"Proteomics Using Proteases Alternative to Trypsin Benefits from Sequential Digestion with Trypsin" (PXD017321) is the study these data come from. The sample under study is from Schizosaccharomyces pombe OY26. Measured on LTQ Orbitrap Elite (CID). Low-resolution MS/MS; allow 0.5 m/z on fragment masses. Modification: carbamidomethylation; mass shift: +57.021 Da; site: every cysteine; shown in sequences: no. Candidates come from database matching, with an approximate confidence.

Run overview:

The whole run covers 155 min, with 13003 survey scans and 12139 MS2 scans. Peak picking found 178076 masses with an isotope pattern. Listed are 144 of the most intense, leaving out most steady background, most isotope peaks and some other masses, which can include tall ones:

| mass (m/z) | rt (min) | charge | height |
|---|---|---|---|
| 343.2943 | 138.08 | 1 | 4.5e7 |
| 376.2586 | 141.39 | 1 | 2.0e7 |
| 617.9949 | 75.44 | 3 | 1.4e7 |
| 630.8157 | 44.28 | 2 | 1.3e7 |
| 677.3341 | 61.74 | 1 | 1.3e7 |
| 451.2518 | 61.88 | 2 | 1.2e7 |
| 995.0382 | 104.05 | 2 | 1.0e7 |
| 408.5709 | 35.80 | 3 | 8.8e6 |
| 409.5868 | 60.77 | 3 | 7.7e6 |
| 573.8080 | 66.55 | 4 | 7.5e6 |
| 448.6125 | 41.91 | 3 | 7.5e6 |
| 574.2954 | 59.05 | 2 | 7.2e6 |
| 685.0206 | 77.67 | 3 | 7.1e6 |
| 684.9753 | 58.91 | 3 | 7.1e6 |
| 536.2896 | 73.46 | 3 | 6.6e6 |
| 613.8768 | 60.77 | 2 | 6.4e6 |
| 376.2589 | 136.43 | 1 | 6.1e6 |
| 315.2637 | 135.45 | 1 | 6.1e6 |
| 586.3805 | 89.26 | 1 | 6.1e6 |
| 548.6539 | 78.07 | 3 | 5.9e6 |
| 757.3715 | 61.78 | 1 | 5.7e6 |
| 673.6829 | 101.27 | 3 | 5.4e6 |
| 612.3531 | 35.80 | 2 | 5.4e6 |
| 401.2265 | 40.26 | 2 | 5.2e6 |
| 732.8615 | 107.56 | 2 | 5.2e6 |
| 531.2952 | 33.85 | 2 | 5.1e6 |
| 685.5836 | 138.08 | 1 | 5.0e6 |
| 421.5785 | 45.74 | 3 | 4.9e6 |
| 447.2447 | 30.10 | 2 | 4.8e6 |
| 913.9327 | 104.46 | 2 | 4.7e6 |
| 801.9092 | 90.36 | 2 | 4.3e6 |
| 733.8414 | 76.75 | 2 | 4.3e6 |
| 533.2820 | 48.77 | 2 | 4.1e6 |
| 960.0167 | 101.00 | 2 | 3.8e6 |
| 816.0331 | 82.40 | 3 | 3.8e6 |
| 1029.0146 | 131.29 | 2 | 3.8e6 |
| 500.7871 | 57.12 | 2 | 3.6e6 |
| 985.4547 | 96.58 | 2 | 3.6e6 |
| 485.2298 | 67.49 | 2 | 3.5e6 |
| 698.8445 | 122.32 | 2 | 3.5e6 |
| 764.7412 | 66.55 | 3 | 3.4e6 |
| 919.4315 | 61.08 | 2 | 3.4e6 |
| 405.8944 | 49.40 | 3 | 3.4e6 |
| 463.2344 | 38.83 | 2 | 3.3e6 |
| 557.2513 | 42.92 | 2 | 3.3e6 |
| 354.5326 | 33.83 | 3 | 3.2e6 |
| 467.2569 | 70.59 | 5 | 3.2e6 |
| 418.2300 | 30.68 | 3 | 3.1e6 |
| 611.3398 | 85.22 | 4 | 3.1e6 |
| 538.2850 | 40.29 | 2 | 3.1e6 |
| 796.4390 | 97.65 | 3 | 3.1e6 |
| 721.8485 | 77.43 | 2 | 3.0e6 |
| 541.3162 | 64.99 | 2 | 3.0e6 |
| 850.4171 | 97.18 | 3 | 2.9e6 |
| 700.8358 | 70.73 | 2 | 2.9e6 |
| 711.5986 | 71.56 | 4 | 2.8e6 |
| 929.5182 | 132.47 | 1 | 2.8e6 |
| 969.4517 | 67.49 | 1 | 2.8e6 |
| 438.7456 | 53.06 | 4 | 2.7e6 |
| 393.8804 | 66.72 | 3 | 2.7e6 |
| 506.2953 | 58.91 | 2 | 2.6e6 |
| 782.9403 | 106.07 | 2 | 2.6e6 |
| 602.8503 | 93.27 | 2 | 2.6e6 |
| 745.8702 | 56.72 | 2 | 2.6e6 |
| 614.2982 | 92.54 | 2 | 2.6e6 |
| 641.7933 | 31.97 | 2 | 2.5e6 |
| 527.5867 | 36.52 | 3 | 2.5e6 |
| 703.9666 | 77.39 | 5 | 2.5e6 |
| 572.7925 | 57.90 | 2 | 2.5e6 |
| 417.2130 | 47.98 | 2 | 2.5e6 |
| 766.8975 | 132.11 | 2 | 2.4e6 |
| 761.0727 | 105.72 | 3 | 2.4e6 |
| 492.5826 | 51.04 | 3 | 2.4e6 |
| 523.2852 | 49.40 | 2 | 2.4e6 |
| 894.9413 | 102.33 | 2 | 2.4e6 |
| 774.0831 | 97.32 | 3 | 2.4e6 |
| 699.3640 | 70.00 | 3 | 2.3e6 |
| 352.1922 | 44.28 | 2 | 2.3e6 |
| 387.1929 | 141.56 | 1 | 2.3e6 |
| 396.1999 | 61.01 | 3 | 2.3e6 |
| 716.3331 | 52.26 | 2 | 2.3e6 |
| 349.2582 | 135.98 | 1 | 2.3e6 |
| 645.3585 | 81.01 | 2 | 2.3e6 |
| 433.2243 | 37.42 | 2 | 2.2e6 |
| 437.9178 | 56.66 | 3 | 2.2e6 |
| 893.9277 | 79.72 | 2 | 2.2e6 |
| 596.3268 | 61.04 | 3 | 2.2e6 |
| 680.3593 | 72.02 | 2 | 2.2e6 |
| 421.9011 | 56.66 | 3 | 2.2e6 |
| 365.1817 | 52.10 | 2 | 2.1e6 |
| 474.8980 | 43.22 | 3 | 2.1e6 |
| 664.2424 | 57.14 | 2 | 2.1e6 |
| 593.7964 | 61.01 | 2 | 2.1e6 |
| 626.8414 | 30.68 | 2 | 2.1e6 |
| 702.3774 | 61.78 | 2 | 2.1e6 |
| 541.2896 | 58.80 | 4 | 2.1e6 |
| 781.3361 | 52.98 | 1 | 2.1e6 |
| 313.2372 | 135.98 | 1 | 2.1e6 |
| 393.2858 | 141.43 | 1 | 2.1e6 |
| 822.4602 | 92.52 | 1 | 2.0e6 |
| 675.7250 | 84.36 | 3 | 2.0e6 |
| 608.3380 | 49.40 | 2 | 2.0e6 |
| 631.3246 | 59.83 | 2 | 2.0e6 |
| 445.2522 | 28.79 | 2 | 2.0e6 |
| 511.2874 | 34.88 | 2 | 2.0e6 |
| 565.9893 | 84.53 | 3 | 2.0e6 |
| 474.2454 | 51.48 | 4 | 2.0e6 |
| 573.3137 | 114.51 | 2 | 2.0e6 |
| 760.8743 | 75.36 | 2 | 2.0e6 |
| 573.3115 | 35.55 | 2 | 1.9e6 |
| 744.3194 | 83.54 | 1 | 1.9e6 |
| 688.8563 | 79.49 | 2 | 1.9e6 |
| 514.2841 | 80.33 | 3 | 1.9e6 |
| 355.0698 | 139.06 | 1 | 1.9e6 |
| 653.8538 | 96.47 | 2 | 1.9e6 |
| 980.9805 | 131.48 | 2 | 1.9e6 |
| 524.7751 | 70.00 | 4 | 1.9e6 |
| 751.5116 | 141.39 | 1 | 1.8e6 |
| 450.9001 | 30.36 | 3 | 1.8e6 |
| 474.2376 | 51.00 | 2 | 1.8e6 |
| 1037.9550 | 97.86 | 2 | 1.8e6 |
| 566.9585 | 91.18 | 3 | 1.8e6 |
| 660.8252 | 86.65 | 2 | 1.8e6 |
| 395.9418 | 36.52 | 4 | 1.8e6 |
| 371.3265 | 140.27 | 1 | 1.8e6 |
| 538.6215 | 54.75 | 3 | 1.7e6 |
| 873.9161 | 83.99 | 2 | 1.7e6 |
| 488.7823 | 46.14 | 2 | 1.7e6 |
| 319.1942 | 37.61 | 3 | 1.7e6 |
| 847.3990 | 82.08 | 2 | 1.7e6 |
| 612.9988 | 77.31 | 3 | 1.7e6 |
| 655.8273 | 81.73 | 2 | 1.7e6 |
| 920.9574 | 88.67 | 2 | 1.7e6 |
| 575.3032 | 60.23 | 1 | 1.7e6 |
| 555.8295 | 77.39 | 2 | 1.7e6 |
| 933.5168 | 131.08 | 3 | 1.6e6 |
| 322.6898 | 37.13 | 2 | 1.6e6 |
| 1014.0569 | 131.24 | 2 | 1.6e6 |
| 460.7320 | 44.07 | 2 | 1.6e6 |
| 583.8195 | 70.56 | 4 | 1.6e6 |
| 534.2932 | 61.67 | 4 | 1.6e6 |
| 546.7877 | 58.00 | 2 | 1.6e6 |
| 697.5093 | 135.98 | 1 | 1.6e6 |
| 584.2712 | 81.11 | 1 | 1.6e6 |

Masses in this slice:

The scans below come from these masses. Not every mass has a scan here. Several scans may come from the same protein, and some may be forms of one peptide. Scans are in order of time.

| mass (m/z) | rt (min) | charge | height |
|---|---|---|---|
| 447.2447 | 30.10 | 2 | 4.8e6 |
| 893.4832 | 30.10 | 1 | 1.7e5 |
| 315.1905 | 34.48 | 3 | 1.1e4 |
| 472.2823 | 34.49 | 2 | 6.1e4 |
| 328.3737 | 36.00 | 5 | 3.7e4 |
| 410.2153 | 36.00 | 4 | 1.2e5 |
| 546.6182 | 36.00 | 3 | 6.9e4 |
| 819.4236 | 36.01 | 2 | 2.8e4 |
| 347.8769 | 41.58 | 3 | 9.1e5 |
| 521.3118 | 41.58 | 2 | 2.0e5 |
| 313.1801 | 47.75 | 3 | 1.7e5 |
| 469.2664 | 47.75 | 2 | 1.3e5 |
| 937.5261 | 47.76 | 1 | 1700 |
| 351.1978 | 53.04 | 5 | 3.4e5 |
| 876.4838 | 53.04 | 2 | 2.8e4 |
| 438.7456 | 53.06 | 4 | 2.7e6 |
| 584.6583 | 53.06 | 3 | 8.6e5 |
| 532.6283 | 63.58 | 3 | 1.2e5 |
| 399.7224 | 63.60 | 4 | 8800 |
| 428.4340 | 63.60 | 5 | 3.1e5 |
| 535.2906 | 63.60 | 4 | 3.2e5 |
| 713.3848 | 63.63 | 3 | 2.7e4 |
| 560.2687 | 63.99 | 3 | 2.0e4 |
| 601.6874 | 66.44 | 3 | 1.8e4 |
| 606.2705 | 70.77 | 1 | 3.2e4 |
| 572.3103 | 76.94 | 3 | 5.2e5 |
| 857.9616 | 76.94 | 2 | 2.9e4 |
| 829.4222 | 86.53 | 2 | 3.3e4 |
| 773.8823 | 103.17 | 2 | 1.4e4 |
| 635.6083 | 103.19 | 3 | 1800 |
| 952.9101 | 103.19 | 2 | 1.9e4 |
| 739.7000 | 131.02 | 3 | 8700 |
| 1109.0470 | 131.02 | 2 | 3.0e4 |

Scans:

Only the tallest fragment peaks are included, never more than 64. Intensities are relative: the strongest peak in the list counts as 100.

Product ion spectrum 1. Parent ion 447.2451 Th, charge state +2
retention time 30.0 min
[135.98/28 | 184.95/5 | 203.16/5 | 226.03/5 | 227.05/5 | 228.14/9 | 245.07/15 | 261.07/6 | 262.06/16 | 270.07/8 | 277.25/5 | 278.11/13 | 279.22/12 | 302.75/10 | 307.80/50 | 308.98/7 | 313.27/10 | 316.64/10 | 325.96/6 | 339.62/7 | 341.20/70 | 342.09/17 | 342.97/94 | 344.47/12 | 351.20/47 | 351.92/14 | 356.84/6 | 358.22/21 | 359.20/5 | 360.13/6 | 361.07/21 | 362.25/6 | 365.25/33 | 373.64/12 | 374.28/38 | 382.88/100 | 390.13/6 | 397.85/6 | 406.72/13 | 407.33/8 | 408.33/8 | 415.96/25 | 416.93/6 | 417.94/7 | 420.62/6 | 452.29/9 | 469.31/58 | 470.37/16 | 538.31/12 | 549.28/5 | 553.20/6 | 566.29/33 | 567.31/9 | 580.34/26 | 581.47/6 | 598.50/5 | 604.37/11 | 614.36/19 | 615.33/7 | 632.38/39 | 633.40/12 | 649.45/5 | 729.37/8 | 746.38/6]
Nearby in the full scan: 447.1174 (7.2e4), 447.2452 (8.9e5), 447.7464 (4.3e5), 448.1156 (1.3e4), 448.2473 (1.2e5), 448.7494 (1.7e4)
Interpretation: RLAKYNE - 98%
Protein: Enolase 1-1 (eno101, P40370) (or a close relative)
Peak annotations: 135.98 (Imm-Y), 245.07 (y2-NH3), 262.06 (y2), 270.07 (b2), 277.25 (y4 2+), 313.27 (a3), 341.20 (b3), 452.29 (b4-NH3), 469.31 (b4), 470.37 (b4 isotope), 553.20 (y4), 614.36 (b5-H2O), 632.38 (b5), 633.40 (b5 isotope), 729.37 (b6-NH3), 746.38 (b6)

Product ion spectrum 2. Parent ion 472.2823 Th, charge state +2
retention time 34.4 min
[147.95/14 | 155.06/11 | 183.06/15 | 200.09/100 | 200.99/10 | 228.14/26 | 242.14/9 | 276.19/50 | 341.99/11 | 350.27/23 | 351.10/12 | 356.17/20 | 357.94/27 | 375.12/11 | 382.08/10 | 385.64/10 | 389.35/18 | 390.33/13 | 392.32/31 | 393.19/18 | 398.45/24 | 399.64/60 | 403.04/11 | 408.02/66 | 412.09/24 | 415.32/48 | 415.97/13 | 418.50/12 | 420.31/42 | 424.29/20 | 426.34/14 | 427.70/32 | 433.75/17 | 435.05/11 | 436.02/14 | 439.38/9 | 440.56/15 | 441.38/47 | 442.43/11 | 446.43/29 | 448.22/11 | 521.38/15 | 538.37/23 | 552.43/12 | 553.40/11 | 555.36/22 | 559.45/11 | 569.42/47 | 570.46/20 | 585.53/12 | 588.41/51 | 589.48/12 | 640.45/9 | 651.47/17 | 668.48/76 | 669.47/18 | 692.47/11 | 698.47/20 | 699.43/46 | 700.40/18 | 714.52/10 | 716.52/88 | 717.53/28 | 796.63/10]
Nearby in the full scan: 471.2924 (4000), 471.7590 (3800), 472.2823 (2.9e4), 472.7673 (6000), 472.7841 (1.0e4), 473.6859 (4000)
Interpretation: NIQKAIKE - 99%
Protein: ATP-dependent RNA helicase has1 (has1, Q09916)
Peak annotations: 147.95 (y1), 200.09 (a2), 228.14 (b2), 276.19 (y2), 356.17 (b3), 389.35 (y3), 415.32 (y7 2+), 538.37 (b5-NH3), 555.36 (b5), 588.41 (y5), 589.48 (y5 isotope), 668.48 (b6), 669.47 (b6 isotope), 698.47 (y6-H2O), 716.52 (y6), 717.53 (y6 isotope), 796.63 (b7)

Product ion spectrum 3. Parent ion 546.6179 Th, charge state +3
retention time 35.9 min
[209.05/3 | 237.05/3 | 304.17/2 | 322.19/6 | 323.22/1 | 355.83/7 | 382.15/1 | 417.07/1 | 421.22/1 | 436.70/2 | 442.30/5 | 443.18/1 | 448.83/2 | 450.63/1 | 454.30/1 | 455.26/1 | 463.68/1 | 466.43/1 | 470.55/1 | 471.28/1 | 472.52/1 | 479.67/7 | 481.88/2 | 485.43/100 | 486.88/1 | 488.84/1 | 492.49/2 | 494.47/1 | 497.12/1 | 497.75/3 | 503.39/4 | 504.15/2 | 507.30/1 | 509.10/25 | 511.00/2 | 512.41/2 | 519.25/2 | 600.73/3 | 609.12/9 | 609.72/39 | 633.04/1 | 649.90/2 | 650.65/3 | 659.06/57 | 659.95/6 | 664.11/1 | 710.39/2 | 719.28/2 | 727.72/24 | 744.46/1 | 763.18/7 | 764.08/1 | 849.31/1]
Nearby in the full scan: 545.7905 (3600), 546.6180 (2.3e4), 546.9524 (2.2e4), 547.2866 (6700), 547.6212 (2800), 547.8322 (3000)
Interpretation: IAHVYKTDRSRYE - 99%
Protein: Ubiquitin-conjugating enzyme E2 4 (ubc4, P46595)
Peak annotations: 322.19 (b3), 355.83 (y5 2+), 485.43 (y11 3+), 509.10 (y12 3+), 609.72 (y9 2+), 659.06 (y10 2+), 710.39 (y5), 727.72 (y11 2+), 763.18 (y12 2+)

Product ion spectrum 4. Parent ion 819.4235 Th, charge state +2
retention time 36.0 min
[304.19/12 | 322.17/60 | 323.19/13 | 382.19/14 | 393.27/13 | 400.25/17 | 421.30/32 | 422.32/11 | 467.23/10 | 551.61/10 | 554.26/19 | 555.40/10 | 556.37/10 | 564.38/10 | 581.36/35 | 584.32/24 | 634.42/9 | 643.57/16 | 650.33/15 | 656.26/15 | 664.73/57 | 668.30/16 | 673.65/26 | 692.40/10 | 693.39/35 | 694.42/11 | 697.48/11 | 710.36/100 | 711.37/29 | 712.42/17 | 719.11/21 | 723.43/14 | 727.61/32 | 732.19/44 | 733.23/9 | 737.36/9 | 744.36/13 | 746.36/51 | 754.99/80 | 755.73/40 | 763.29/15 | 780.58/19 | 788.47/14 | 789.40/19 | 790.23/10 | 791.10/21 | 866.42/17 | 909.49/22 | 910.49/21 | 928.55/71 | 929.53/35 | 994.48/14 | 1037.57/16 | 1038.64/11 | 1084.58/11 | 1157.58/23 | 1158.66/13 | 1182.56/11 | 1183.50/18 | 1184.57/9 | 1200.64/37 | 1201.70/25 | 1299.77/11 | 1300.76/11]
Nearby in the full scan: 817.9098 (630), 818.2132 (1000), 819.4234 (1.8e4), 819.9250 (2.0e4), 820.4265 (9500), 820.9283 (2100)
The same neutral mass as scan 3, at another charge and at about the same time. Recurring here: that scan's b3, y5 and y11 2+.
Interpretation: IAHVYKTDRSRYE - 99%
Protein: Ubiquitin-conjugating enzyme E2 4 (ubc4, P46595)
Peak annotations: 304.19 (b3-H2O), 322.17 (b3), 393.27 (a4), 421.30 (b4), 422.32 (b4 isotope), 467.23 (y3), 554.26 (y4), 584.32 (b5), 710.36 (y5), 711.37 (y5 isotope), 727.61 (y11 2+), 746.36 (b12 2+), 928.55 (b8), 929.53 (b8 isotope), 1084.58 (b9)

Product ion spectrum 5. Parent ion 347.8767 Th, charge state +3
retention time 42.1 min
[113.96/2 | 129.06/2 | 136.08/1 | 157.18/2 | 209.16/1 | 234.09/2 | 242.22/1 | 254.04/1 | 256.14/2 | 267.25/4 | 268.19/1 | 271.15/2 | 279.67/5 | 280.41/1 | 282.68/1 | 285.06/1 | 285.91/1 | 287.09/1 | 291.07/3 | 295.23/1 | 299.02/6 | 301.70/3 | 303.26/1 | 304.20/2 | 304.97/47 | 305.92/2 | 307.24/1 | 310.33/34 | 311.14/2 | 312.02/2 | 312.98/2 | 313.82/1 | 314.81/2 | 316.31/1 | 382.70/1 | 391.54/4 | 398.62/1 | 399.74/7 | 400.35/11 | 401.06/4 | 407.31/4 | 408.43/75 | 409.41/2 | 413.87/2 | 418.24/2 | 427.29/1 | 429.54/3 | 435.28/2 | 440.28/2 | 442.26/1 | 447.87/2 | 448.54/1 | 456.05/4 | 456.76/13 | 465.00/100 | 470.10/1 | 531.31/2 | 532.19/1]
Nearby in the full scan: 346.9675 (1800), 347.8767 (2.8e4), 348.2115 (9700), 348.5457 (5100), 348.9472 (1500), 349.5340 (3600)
Interpretation: [Acetyl]-ALKRINRE - 99%
Protein: Ubiquitin-conjugating enzyme E2 4 (ubc4, P46595)
Peak annotations: 113.96 (b1), 304.20 (y2), 310.33 (y7 3+), 400.35 (y3-H2O), 408.43 (y6 2+), 418.24 (y3), 447.87 (b7 2+), 456.76 (y7-NH3 2+), 465.00 (y7 2+), 531.31 (y4)

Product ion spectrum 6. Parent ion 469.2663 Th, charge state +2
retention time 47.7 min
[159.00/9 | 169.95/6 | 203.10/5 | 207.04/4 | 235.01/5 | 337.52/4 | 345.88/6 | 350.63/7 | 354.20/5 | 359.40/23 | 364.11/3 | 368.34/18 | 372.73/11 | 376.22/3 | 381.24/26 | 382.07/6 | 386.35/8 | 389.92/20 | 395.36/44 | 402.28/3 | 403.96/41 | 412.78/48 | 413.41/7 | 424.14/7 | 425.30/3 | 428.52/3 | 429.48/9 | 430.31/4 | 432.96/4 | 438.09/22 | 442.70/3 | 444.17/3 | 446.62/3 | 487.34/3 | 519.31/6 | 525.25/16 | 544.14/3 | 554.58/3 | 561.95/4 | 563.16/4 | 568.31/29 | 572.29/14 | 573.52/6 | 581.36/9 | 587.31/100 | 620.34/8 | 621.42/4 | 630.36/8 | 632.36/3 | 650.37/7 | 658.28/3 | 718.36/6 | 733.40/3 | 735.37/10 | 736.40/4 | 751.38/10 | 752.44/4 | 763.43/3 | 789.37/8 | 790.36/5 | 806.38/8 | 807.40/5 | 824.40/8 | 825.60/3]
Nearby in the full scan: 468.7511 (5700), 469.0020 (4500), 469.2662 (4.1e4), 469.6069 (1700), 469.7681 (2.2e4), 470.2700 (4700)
Interpretation: WTRKYAI - 99%
Protein: Ubiquitin-conjugating enzyme E2 4 (ubc4, P46595)
Peak annotations: 203.10 (y2), 368.34 (b5 2+), 376.22 (y6 2+), 403.96 (b6 2+), 444.17 (b3), 572.29 (b4), 632.36 (y5-H2O), 650.37 (y5), 718.36 (b5-NH3), 733.40 (y6-H2O), 735.37 (b5), 736.40 (b5 isotope), 751.38 (y6), 752.44 (y6 isotope), 789.37 (b6-NH3), 790.36 (b6-NH3 isotope), 806.38 (b6), 807.40 (b6 isotope)

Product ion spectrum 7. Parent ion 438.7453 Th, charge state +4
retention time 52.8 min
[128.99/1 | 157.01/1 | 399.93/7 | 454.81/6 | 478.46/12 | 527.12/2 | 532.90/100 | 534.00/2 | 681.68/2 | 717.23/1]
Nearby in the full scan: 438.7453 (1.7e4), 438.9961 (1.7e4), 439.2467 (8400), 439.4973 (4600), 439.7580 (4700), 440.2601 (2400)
Interpretation: GVYAGAHAGKYIKAAKF - 60%
Protein: Enolase 1-1 (eno101, P40370), if the peptide is right
Peak annotations: 157.01 (b2), 454.81 (y13 3+), 478.46 (y14 3+), 532.90 (y15 3+), 681.68 (y13 2+)

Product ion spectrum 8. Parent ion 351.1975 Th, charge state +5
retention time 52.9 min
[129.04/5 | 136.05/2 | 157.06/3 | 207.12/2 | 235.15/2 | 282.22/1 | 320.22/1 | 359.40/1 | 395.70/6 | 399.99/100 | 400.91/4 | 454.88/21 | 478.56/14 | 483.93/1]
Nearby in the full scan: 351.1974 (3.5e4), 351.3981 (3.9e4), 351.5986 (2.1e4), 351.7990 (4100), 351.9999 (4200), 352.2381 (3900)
Interpretation: GVYAGAHAGKYIKAAKF - 90%
Protein: Enolase 1-1 (eno101, P40370)
Peak annotations: 129.04 (a2), 157.06 (b2), 454.88 (y13 3+), 478.56 (y14 3+)

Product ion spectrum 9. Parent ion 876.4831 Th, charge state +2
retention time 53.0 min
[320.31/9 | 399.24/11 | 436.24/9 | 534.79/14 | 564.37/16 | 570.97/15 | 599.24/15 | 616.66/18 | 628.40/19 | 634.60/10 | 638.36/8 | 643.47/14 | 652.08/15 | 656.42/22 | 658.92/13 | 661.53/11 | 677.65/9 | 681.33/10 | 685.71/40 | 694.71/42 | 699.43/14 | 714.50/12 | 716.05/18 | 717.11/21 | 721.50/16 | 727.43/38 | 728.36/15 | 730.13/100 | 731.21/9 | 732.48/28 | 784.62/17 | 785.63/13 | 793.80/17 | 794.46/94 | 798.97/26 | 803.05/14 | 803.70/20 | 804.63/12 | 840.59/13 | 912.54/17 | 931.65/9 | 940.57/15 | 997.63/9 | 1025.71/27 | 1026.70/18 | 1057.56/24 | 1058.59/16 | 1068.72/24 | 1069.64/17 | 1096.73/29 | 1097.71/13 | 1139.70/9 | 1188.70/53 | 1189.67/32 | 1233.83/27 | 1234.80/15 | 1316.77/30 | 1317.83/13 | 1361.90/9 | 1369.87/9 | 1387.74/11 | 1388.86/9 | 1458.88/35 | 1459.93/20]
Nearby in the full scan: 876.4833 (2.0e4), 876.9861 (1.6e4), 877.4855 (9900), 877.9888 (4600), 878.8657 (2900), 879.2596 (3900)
Interpretation: GVYAGAHAGKYIKAAKF - 99%
Protein: Enolase 1-1 (eno101, P40370)
Peak annotations: 320.31 (b3), 436.24 (y4), 564.37 (y5), 628.40 (a7), 638.36 (b7-H2O), 656.42 (b7), 677.65 (y6), 694.71 (b14 2+), 699.43 (a8), 717.11 (y14 2+), 727.43 (b8), 728.36 (b8 isotope), 730.13 (b15 2+), 840.59 (y7), 912.54 (b10), 1025.71 (y9), 1026.70 (y9 isotope), 1057.56 (b11-H2O), 1096.73 (y10), 1097.71 (y10 isotope), 1188.70 (b12), 1189.67 (b12 isotope), 1233.83 (y11), 1234.80 (y11 isotope), 1316.77 (b13), 1317.83 (b13 isotope), 1361.90 (y13), 1369.87 (b14-H2O), 1387.74 (b14), 1388.86 (b14 isotope), 1458.88 (b15), 1459.93 (b15 isotope)

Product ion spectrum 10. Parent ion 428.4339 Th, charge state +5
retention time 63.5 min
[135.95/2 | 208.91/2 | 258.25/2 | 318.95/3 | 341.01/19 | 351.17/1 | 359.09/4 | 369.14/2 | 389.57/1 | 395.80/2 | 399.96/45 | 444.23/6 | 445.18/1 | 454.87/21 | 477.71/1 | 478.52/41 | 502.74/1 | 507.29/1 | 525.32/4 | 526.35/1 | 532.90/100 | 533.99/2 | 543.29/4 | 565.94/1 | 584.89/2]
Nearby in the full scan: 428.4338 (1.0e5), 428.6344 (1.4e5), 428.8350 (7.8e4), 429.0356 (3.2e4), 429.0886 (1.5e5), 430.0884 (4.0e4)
Compared with scan 8, the neutral mass is about 386.18 Da heavier. Recurring here: that scan's y13 3+ and y14 3+. Moved by the same mass: scan 8's b2 to 543.29 (b6 here).
Interpretation: LGSEGVYAGAHAGKYIKAAKF - 90%
Protein: Enolase 1-1 (eno101, P40370)
Peak annotations: 135.95 (Imm-Y), 444.23 (b5), 445.18 (b5 isotope), 454.87 (y13 3+), 478.52 (y14 3+), 525.32 (b6-H2O), 526.35 (b6-H2O isotope), 532.90 (y15 3+), 543.29 (b6)

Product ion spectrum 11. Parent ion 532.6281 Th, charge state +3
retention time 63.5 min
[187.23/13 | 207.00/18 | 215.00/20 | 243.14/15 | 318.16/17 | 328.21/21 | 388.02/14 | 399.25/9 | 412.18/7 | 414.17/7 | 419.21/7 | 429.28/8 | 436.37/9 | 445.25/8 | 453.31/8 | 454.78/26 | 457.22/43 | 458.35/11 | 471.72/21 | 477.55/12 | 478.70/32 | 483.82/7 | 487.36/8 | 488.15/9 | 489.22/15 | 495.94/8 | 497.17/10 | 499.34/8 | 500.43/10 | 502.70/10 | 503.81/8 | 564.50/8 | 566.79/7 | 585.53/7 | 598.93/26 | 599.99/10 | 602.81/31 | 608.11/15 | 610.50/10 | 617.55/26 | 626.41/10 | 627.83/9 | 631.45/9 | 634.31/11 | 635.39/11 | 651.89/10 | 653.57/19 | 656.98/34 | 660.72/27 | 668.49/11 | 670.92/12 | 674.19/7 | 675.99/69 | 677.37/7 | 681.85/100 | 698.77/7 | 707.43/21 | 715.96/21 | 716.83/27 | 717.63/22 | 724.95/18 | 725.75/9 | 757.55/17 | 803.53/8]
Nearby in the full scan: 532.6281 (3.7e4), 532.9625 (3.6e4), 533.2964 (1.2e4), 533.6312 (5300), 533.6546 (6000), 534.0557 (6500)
Compared with scan 9, the neutral mass is about 156.09 Da lighter. Shared peaks include that scan's y4, y5, y6 and y14 2+. Moved by the same mass, divided by the ion's charge: that scan's b15 2+ to 651.89 (b13 2+ here).
Interpretation: YAGAHAGKYIKAAKF - 99%
Protein: Enolase 1-1 (eno101, P40370)
Peak annotations: 419.21 (y4-NH3), 436.37 (y4), 478.70 (y14 3+), 564.50 (y5), 617.55 (y11 2+), 651.89 (b13 2+), 677.37 (y6), 681.85 (y13 2+), 715.96 (b14 2+), 716.83 (y14 2+)

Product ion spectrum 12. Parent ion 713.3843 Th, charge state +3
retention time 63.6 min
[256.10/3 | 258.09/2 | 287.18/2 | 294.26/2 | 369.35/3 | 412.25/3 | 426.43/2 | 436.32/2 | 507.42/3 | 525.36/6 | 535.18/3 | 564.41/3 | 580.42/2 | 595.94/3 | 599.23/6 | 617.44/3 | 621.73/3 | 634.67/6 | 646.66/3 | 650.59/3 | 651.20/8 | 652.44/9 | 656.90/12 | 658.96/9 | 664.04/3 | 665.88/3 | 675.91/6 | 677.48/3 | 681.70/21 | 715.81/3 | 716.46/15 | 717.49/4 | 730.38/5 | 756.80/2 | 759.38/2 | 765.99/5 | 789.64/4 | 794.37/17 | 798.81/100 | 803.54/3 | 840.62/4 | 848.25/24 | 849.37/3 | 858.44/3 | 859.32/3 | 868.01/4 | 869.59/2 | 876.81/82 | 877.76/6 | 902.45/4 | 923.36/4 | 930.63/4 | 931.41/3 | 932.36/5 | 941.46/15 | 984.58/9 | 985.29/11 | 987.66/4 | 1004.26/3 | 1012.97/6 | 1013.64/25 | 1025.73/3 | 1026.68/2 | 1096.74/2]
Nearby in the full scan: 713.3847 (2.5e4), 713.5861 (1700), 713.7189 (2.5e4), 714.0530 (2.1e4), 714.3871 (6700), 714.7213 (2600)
Compared with scan 9, this peptide measures about 386.18 Da heavier. Shared peaks include that scan's y4, y5, y6, y7, y9 and y10.
Interpretation: LGSEGVYAGAHAGKYIKAAKF - 99%
Protein: Enolase 1-1 (eno101, P40370)
Peak annotations: 258.09 (b3), 294.26 (y2), 436.32 (y4), 564.41 (y5), 617.44 (y11 2+), 656.90 (y19 3+), 677.48 (y6), 681.70 (y13 2+), 759.38 (b8-H2O), 798.81 (y15 2+), 840.62 (y7), 848.25 (y16 2+), 876.81 (y17 2+), 941.46 (y18 2+), 984.58 (y19 2+), 1025.73 (y9), 1026.68 (y9 isotope), 1096.74 (y10)

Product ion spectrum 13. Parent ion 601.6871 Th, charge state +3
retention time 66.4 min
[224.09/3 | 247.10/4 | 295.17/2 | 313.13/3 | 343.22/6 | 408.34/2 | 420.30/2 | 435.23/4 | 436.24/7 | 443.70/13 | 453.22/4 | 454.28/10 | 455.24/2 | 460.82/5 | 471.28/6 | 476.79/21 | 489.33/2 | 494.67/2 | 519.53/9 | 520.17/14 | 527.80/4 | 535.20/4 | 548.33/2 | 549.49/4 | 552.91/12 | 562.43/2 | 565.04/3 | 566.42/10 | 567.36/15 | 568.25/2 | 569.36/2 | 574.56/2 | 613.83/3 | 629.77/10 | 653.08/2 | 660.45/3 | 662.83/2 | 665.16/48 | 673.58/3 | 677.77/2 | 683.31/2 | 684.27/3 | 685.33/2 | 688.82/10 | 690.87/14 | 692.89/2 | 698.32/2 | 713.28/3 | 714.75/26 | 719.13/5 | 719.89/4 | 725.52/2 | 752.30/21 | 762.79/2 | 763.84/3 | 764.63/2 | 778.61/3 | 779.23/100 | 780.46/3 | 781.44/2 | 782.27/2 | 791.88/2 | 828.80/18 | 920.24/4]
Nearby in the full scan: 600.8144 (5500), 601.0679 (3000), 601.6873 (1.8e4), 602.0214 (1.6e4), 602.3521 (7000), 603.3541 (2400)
Interpretation: TIKRAHAVVPIAAVEVE - 75%
Protein: Pyridoxal reductase (plr1, O14295), if the peptide is right
Peak annotations: 247.10 (y2), 343.22 (b3), 443.70 (b13 3+), 476.79 (b14 3+), 552.91 (b16 3+), 629.77 (b12 2+), 653.08 (y13 2+), 665.16 (b13 2+), 714.75 (b14 2+), 778.61 (b7), 779.23 (b15 2+), 828.80 (b16 2+)

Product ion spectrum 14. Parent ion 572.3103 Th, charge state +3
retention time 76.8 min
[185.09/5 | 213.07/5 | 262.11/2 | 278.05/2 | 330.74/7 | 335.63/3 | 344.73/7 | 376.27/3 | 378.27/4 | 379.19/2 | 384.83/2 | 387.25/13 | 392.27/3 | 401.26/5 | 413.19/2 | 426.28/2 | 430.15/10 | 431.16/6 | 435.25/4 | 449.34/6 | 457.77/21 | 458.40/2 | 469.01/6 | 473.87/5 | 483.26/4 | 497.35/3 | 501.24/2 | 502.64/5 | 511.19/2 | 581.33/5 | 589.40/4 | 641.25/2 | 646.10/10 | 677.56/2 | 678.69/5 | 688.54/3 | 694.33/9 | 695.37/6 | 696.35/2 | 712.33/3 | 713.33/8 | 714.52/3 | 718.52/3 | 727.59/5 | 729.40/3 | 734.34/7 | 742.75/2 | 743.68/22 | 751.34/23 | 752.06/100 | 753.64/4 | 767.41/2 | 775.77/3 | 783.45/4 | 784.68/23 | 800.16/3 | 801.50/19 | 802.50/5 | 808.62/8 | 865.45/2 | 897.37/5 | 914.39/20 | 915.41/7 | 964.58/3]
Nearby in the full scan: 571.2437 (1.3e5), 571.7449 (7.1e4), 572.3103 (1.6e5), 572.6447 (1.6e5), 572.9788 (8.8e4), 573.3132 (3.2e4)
Interpretation: VLSKYPIYGLRYNE - 99%
Protein: Pyridoxal reductase (plr1, O14295)
Peak annotations: 185.09 (a2), 213.07 (b2), 262.11 (y2), 401.26 (b7 2+), 457.77 (y7 2+), 581.33 (y4), 646.10 (b11 2+), 694.33 (y5), 727.59 (b12 2+), 751.34 (y6), 752.06 (y12 2+), 784.68 (b13 2+), 801.50 (b7), 802.50 (b7 isotope), 808.62 (y13 2+), 914.39 (y7), 915.41 (y7 isotope), 964.58 (b8)

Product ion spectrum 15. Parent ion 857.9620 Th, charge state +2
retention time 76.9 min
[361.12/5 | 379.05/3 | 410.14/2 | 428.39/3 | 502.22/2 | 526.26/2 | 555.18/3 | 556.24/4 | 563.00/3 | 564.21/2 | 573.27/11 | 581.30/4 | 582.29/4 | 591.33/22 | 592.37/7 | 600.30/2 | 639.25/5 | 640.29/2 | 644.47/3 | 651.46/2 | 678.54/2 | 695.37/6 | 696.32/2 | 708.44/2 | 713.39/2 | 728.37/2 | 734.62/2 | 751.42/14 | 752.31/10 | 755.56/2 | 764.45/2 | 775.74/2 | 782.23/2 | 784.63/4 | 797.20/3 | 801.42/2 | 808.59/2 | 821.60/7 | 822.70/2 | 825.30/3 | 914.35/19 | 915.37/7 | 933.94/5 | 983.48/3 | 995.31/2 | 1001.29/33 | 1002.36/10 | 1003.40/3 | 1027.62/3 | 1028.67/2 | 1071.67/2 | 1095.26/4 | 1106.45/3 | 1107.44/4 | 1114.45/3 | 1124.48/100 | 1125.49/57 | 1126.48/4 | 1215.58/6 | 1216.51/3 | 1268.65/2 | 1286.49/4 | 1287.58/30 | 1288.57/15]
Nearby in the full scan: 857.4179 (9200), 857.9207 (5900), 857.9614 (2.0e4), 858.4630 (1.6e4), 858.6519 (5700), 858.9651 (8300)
Same neutral mass as scan 14, in a different charge state and at about the same time. The peaks in common include that scan's b7, y4, y6 and y7.
Interpretation: VLSKYPIYGLRYNE - 99%
Protein: Pyridoxal reductase (plr1, O14295)
Peak annotations: 410.14 (b4-H2O), 428.39 (b4), 573.27 (b5-H2O), 581.30 (y4), 591.33 (b5), 592.37 (b5 isotope), 708.44 (y11 2+), 751.42 (y6), 801.42 (b7), 914.35 (y7), 915.37 (y7 isotope), 1027.62 (y8), 1028.67 (y8 isotope), 1106.45 (y9-H2O), 1107.44 (y9-NH3), 1124.48 (y9), 1125.49 (y9 isotope), 1287.58 (y10), 1288.57 (y10 isotope)

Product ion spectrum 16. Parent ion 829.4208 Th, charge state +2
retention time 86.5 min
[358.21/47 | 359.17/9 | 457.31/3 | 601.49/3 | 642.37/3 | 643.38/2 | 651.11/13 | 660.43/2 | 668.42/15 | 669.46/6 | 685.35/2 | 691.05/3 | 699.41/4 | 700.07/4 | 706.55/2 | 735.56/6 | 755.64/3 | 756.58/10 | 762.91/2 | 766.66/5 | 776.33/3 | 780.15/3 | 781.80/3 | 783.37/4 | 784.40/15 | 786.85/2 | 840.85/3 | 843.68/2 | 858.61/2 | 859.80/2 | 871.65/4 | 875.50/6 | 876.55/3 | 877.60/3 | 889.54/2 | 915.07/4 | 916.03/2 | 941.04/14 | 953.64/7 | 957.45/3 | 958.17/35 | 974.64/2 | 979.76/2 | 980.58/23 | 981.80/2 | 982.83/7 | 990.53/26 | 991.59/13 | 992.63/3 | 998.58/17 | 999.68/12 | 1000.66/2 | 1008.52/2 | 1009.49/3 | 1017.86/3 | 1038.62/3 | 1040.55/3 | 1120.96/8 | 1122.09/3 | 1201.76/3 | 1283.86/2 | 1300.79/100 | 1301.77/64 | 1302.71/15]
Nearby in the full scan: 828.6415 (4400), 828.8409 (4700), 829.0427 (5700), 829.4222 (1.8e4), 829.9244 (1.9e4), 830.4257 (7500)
Interpretation: LFQCARVDPNVPIE - 99%
Protein: Pyridoxal reductase (plr1, O14295)
Peak annotations: 358.21 (y3), 359.17 (y3 isotope), 457.31 (y4), 651.11 (b11 2+), 668.42 (y6), 669.46 (y6 isotope), 776.33 (b6), 783.37 (y7), 858.61 (b7-NH3), 875.50 (b7), 876.55 (b7 isotope), 990.53 (b8), 991.59 (b8 isotope), 1038.62 (y9), 1201.76 (b10), 1300.79 (b11), 1301.77 (b11 isotope)

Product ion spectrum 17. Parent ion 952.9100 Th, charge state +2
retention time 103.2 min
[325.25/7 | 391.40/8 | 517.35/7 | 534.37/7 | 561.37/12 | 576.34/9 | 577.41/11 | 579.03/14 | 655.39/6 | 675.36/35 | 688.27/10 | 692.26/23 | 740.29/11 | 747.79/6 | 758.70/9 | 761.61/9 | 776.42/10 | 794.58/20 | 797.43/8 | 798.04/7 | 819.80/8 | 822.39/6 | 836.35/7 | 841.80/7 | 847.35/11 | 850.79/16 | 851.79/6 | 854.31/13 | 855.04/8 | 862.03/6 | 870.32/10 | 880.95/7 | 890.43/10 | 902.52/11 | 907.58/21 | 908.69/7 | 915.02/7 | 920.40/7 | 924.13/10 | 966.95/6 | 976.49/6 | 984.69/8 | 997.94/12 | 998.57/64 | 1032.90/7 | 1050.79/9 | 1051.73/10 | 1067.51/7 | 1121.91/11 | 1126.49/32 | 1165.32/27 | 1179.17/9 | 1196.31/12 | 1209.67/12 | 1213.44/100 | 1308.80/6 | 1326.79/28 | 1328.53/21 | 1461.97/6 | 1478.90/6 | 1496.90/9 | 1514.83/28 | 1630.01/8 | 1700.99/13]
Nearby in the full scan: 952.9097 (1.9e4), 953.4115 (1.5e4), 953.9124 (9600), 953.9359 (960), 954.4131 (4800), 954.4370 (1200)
Interpretation: VMNYALSQGSNYWDAGE - 99%
Protein: Pyridoxal reductase (plr1, O14295)
Peak annotations: 561.37 (b5-H2O), 577.41 (y5), 579.03 (b5), 675.36 (b6-NH3), 692.26 (b6), 740.29 (y6), 836.35 (y7-H2O), 854.31 (y7), 890.43 (b8-NH3), 907.58 (b8), 908.69 (b8 isotope), 998.57 (y9), 1051.73 (b10), 1126.49 (y10), 1165.32 (b11), 1213.44 (y11), 1326.79 (y12), 1328.53 (b12), 1514.83 (b13)

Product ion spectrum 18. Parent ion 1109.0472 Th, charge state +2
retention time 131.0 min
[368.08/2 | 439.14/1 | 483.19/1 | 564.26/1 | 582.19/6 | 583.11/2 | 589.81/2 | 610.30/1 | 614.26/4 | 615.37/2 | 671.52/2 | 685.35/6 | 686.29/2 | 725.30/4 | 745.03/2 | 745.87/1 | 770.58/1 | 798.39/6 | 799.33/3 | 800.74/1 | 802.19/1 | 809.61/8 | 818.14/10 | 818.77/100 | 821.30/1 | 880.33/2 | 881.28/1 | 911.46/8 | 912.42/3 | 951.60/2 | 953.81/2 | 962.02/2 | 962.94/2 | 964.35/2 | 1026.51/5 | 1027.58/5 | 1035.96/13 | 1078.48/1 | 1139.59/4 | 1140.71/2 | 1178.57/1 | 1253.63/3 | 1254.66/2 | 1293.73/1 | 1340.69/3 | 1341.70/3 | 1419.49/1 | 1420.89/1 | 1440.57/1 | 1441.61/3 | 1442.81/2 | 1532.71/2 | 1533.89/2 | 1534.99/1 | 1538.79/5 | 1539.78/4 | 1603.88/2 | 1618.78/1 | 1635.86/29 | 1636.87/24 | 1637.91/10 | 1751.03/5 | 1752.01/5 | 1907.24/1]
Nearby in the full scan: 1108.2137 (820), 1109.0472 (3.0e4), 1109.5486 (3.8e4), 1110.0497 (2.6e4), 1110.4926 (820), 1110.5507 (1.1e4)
Interpretation: FYGVDPPTSNLDLLARYFE - 99%
Protein: Pyridoxal reductase (plr1, O14295)
Peak annotations: 564.26 (b5-H2O), 582.19 (b5), 583.11 (b5 isotope), 614.26 (y4), 615.37 (y4 isotope), 685.35 (y5), 686.29 (y5 isotope), 798.39 (y6), 799.33 (y6 isotope), 809.61 (y14-H2O 2+), 818.77 (y14 2+), 911.46 (y7), 912.42 (y7 isotope), 1026.51 (y8), 1035.96 (y18 2+ or b18 2+), 1078.48 (b10), 1139.59 (y9), 1140.71 (y9 isotope), 1253.63 (y10), 1254.66 (y10 isotope), 1340.69 (y11), 1441.61 (y12), 1442.81 (y12 isotope), 1532.71 (b14), 1533.89 (b14 isotope), 1538.79 (y13), 1539.78 (y13 isotope), 1603.88 (b15), 1635.86 (y14), 1636.87 (y14 isotope), 1751.03 (y15), 1752.01 (y15 isotope)

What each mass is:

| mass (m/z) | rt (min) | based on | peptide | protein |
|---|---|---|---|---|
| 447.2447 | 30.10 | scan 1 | RLAKYNE | eno101 (or a close relative) |
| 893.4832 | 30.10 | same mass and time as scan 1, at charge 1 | RLAKYNE | eno101 (or a close relative) |
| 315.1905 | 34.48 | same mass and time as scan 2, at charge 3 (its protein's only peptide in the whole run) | NIQKAIKE | has1 (rests on one peptide) |
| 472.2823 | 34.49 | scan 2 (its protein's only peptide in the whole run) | NIQKAIKE | has1 (rests on one peptide) |
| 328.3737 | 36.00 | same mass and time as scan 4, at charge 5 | IAHVYKTDRSRYE | ubc4 |
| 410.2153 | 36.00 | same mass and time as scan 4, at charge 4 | IAHVYKTDRSRYE | ubc4 |
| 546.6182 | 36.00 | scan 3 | IAHVYKTDRSRYE | ubc4 |
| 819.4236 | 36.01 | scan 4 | IAHVYKTDRSRYE | ubc4 |
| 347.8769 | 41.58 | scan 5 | [Acetyl]-ALKRINRE | ubc4 |
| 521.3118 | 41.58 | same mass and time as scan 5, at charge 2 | [Acetyl]-ALKRINRE | ubc4 |
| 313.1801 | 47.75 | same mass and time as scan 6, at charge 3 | WTRKYAI | ubc4 |
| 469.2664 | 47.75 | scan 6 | WTRKYAI | ubc4 |
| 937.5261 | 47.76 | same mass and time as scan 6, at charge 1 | WTRKYAI | ubc4 |
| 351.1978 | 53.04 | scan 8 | GVYAGAHAGKYIKAAKF | eno101 |
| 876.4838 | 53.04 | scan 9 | GVYAGAHAGKYIKAAKF | eno101 |
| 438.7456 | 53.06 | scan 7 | GVYAGAHAGKYIKAAKF (uncertain) | eno101, if the peptide is right |
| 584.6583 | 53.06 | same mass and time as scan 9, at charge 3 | GVYAGAHAGKYIKAAKF | eno101 |
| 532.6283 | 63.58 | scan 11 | YAGAHAGKYIKAAKF | eno101 |
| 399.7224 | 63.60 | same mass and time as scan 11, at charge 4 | YAGAHAGKYIKAAKF | eno101 |
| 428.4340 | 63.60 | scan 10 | LGSEGVYAGAHAGKYIKAAKF | eno101 |
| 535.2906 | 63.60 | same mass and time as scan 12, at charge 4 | LGSEGVYAGAHAGKYIKAAKF | eno101 |
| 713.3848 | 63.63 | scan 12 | LGSEGVYAGAHAGKYIKAAKF | eno101 |
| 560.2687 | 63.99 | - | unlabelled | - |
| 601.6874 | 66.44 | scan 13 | TIKRAHAVVPIAAVEVE (uncertain) | plr1, if the peptide is right |
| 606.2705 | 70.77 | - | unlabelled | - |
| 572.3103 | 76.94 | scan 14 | VLSKYPIYGLRYNE | plr1 |
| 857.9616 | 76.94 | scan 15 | VLSKYPIYGLRYNE | plr1 |
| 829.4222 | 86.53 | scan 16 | LFQCARVDPNVPIE | plr1 |
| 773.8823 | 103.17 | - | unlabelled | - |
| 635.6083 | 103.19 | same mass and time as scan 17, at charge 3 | VMNYALSQGSNYWDAGE | plr1 |
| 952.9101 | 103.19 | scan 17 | VMNYALSQGSNYWDAGE | plr1 |
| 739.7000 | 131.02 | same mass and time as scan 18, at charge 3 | FYGVDPPTSNLDLLARYFE | plr1 |
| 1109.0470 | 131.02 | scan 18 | FYGVDPPTSNLDLLARYFE | plr1 |

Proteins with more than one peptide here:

- Scans 1, 8, 9, 10, 11 and 12: 4 peptides of Enolase 1-1 (eno101, P40370). These scans cover residues 405-411 and 419-439 of its 439 residues. 1 of the peptides could also come from a close relative. Scan 7 may belong here too.
- Scans 3, 4, 5 and 6: 3 peptides of Ubiquitin-conjugating enzyme E2 4 (ubc4, P46595). These scans cover residues 2-9, 123-135 and 141-147 of its 147 residues.
- Scans 14, 15, 16, 17 and 18: 4 peptides of Pyridoxal reductase (plr1, O14295). These scans cover residues 34-69, 119-132 and 312-325 of its 333 residues. Scan 13 may belong here too.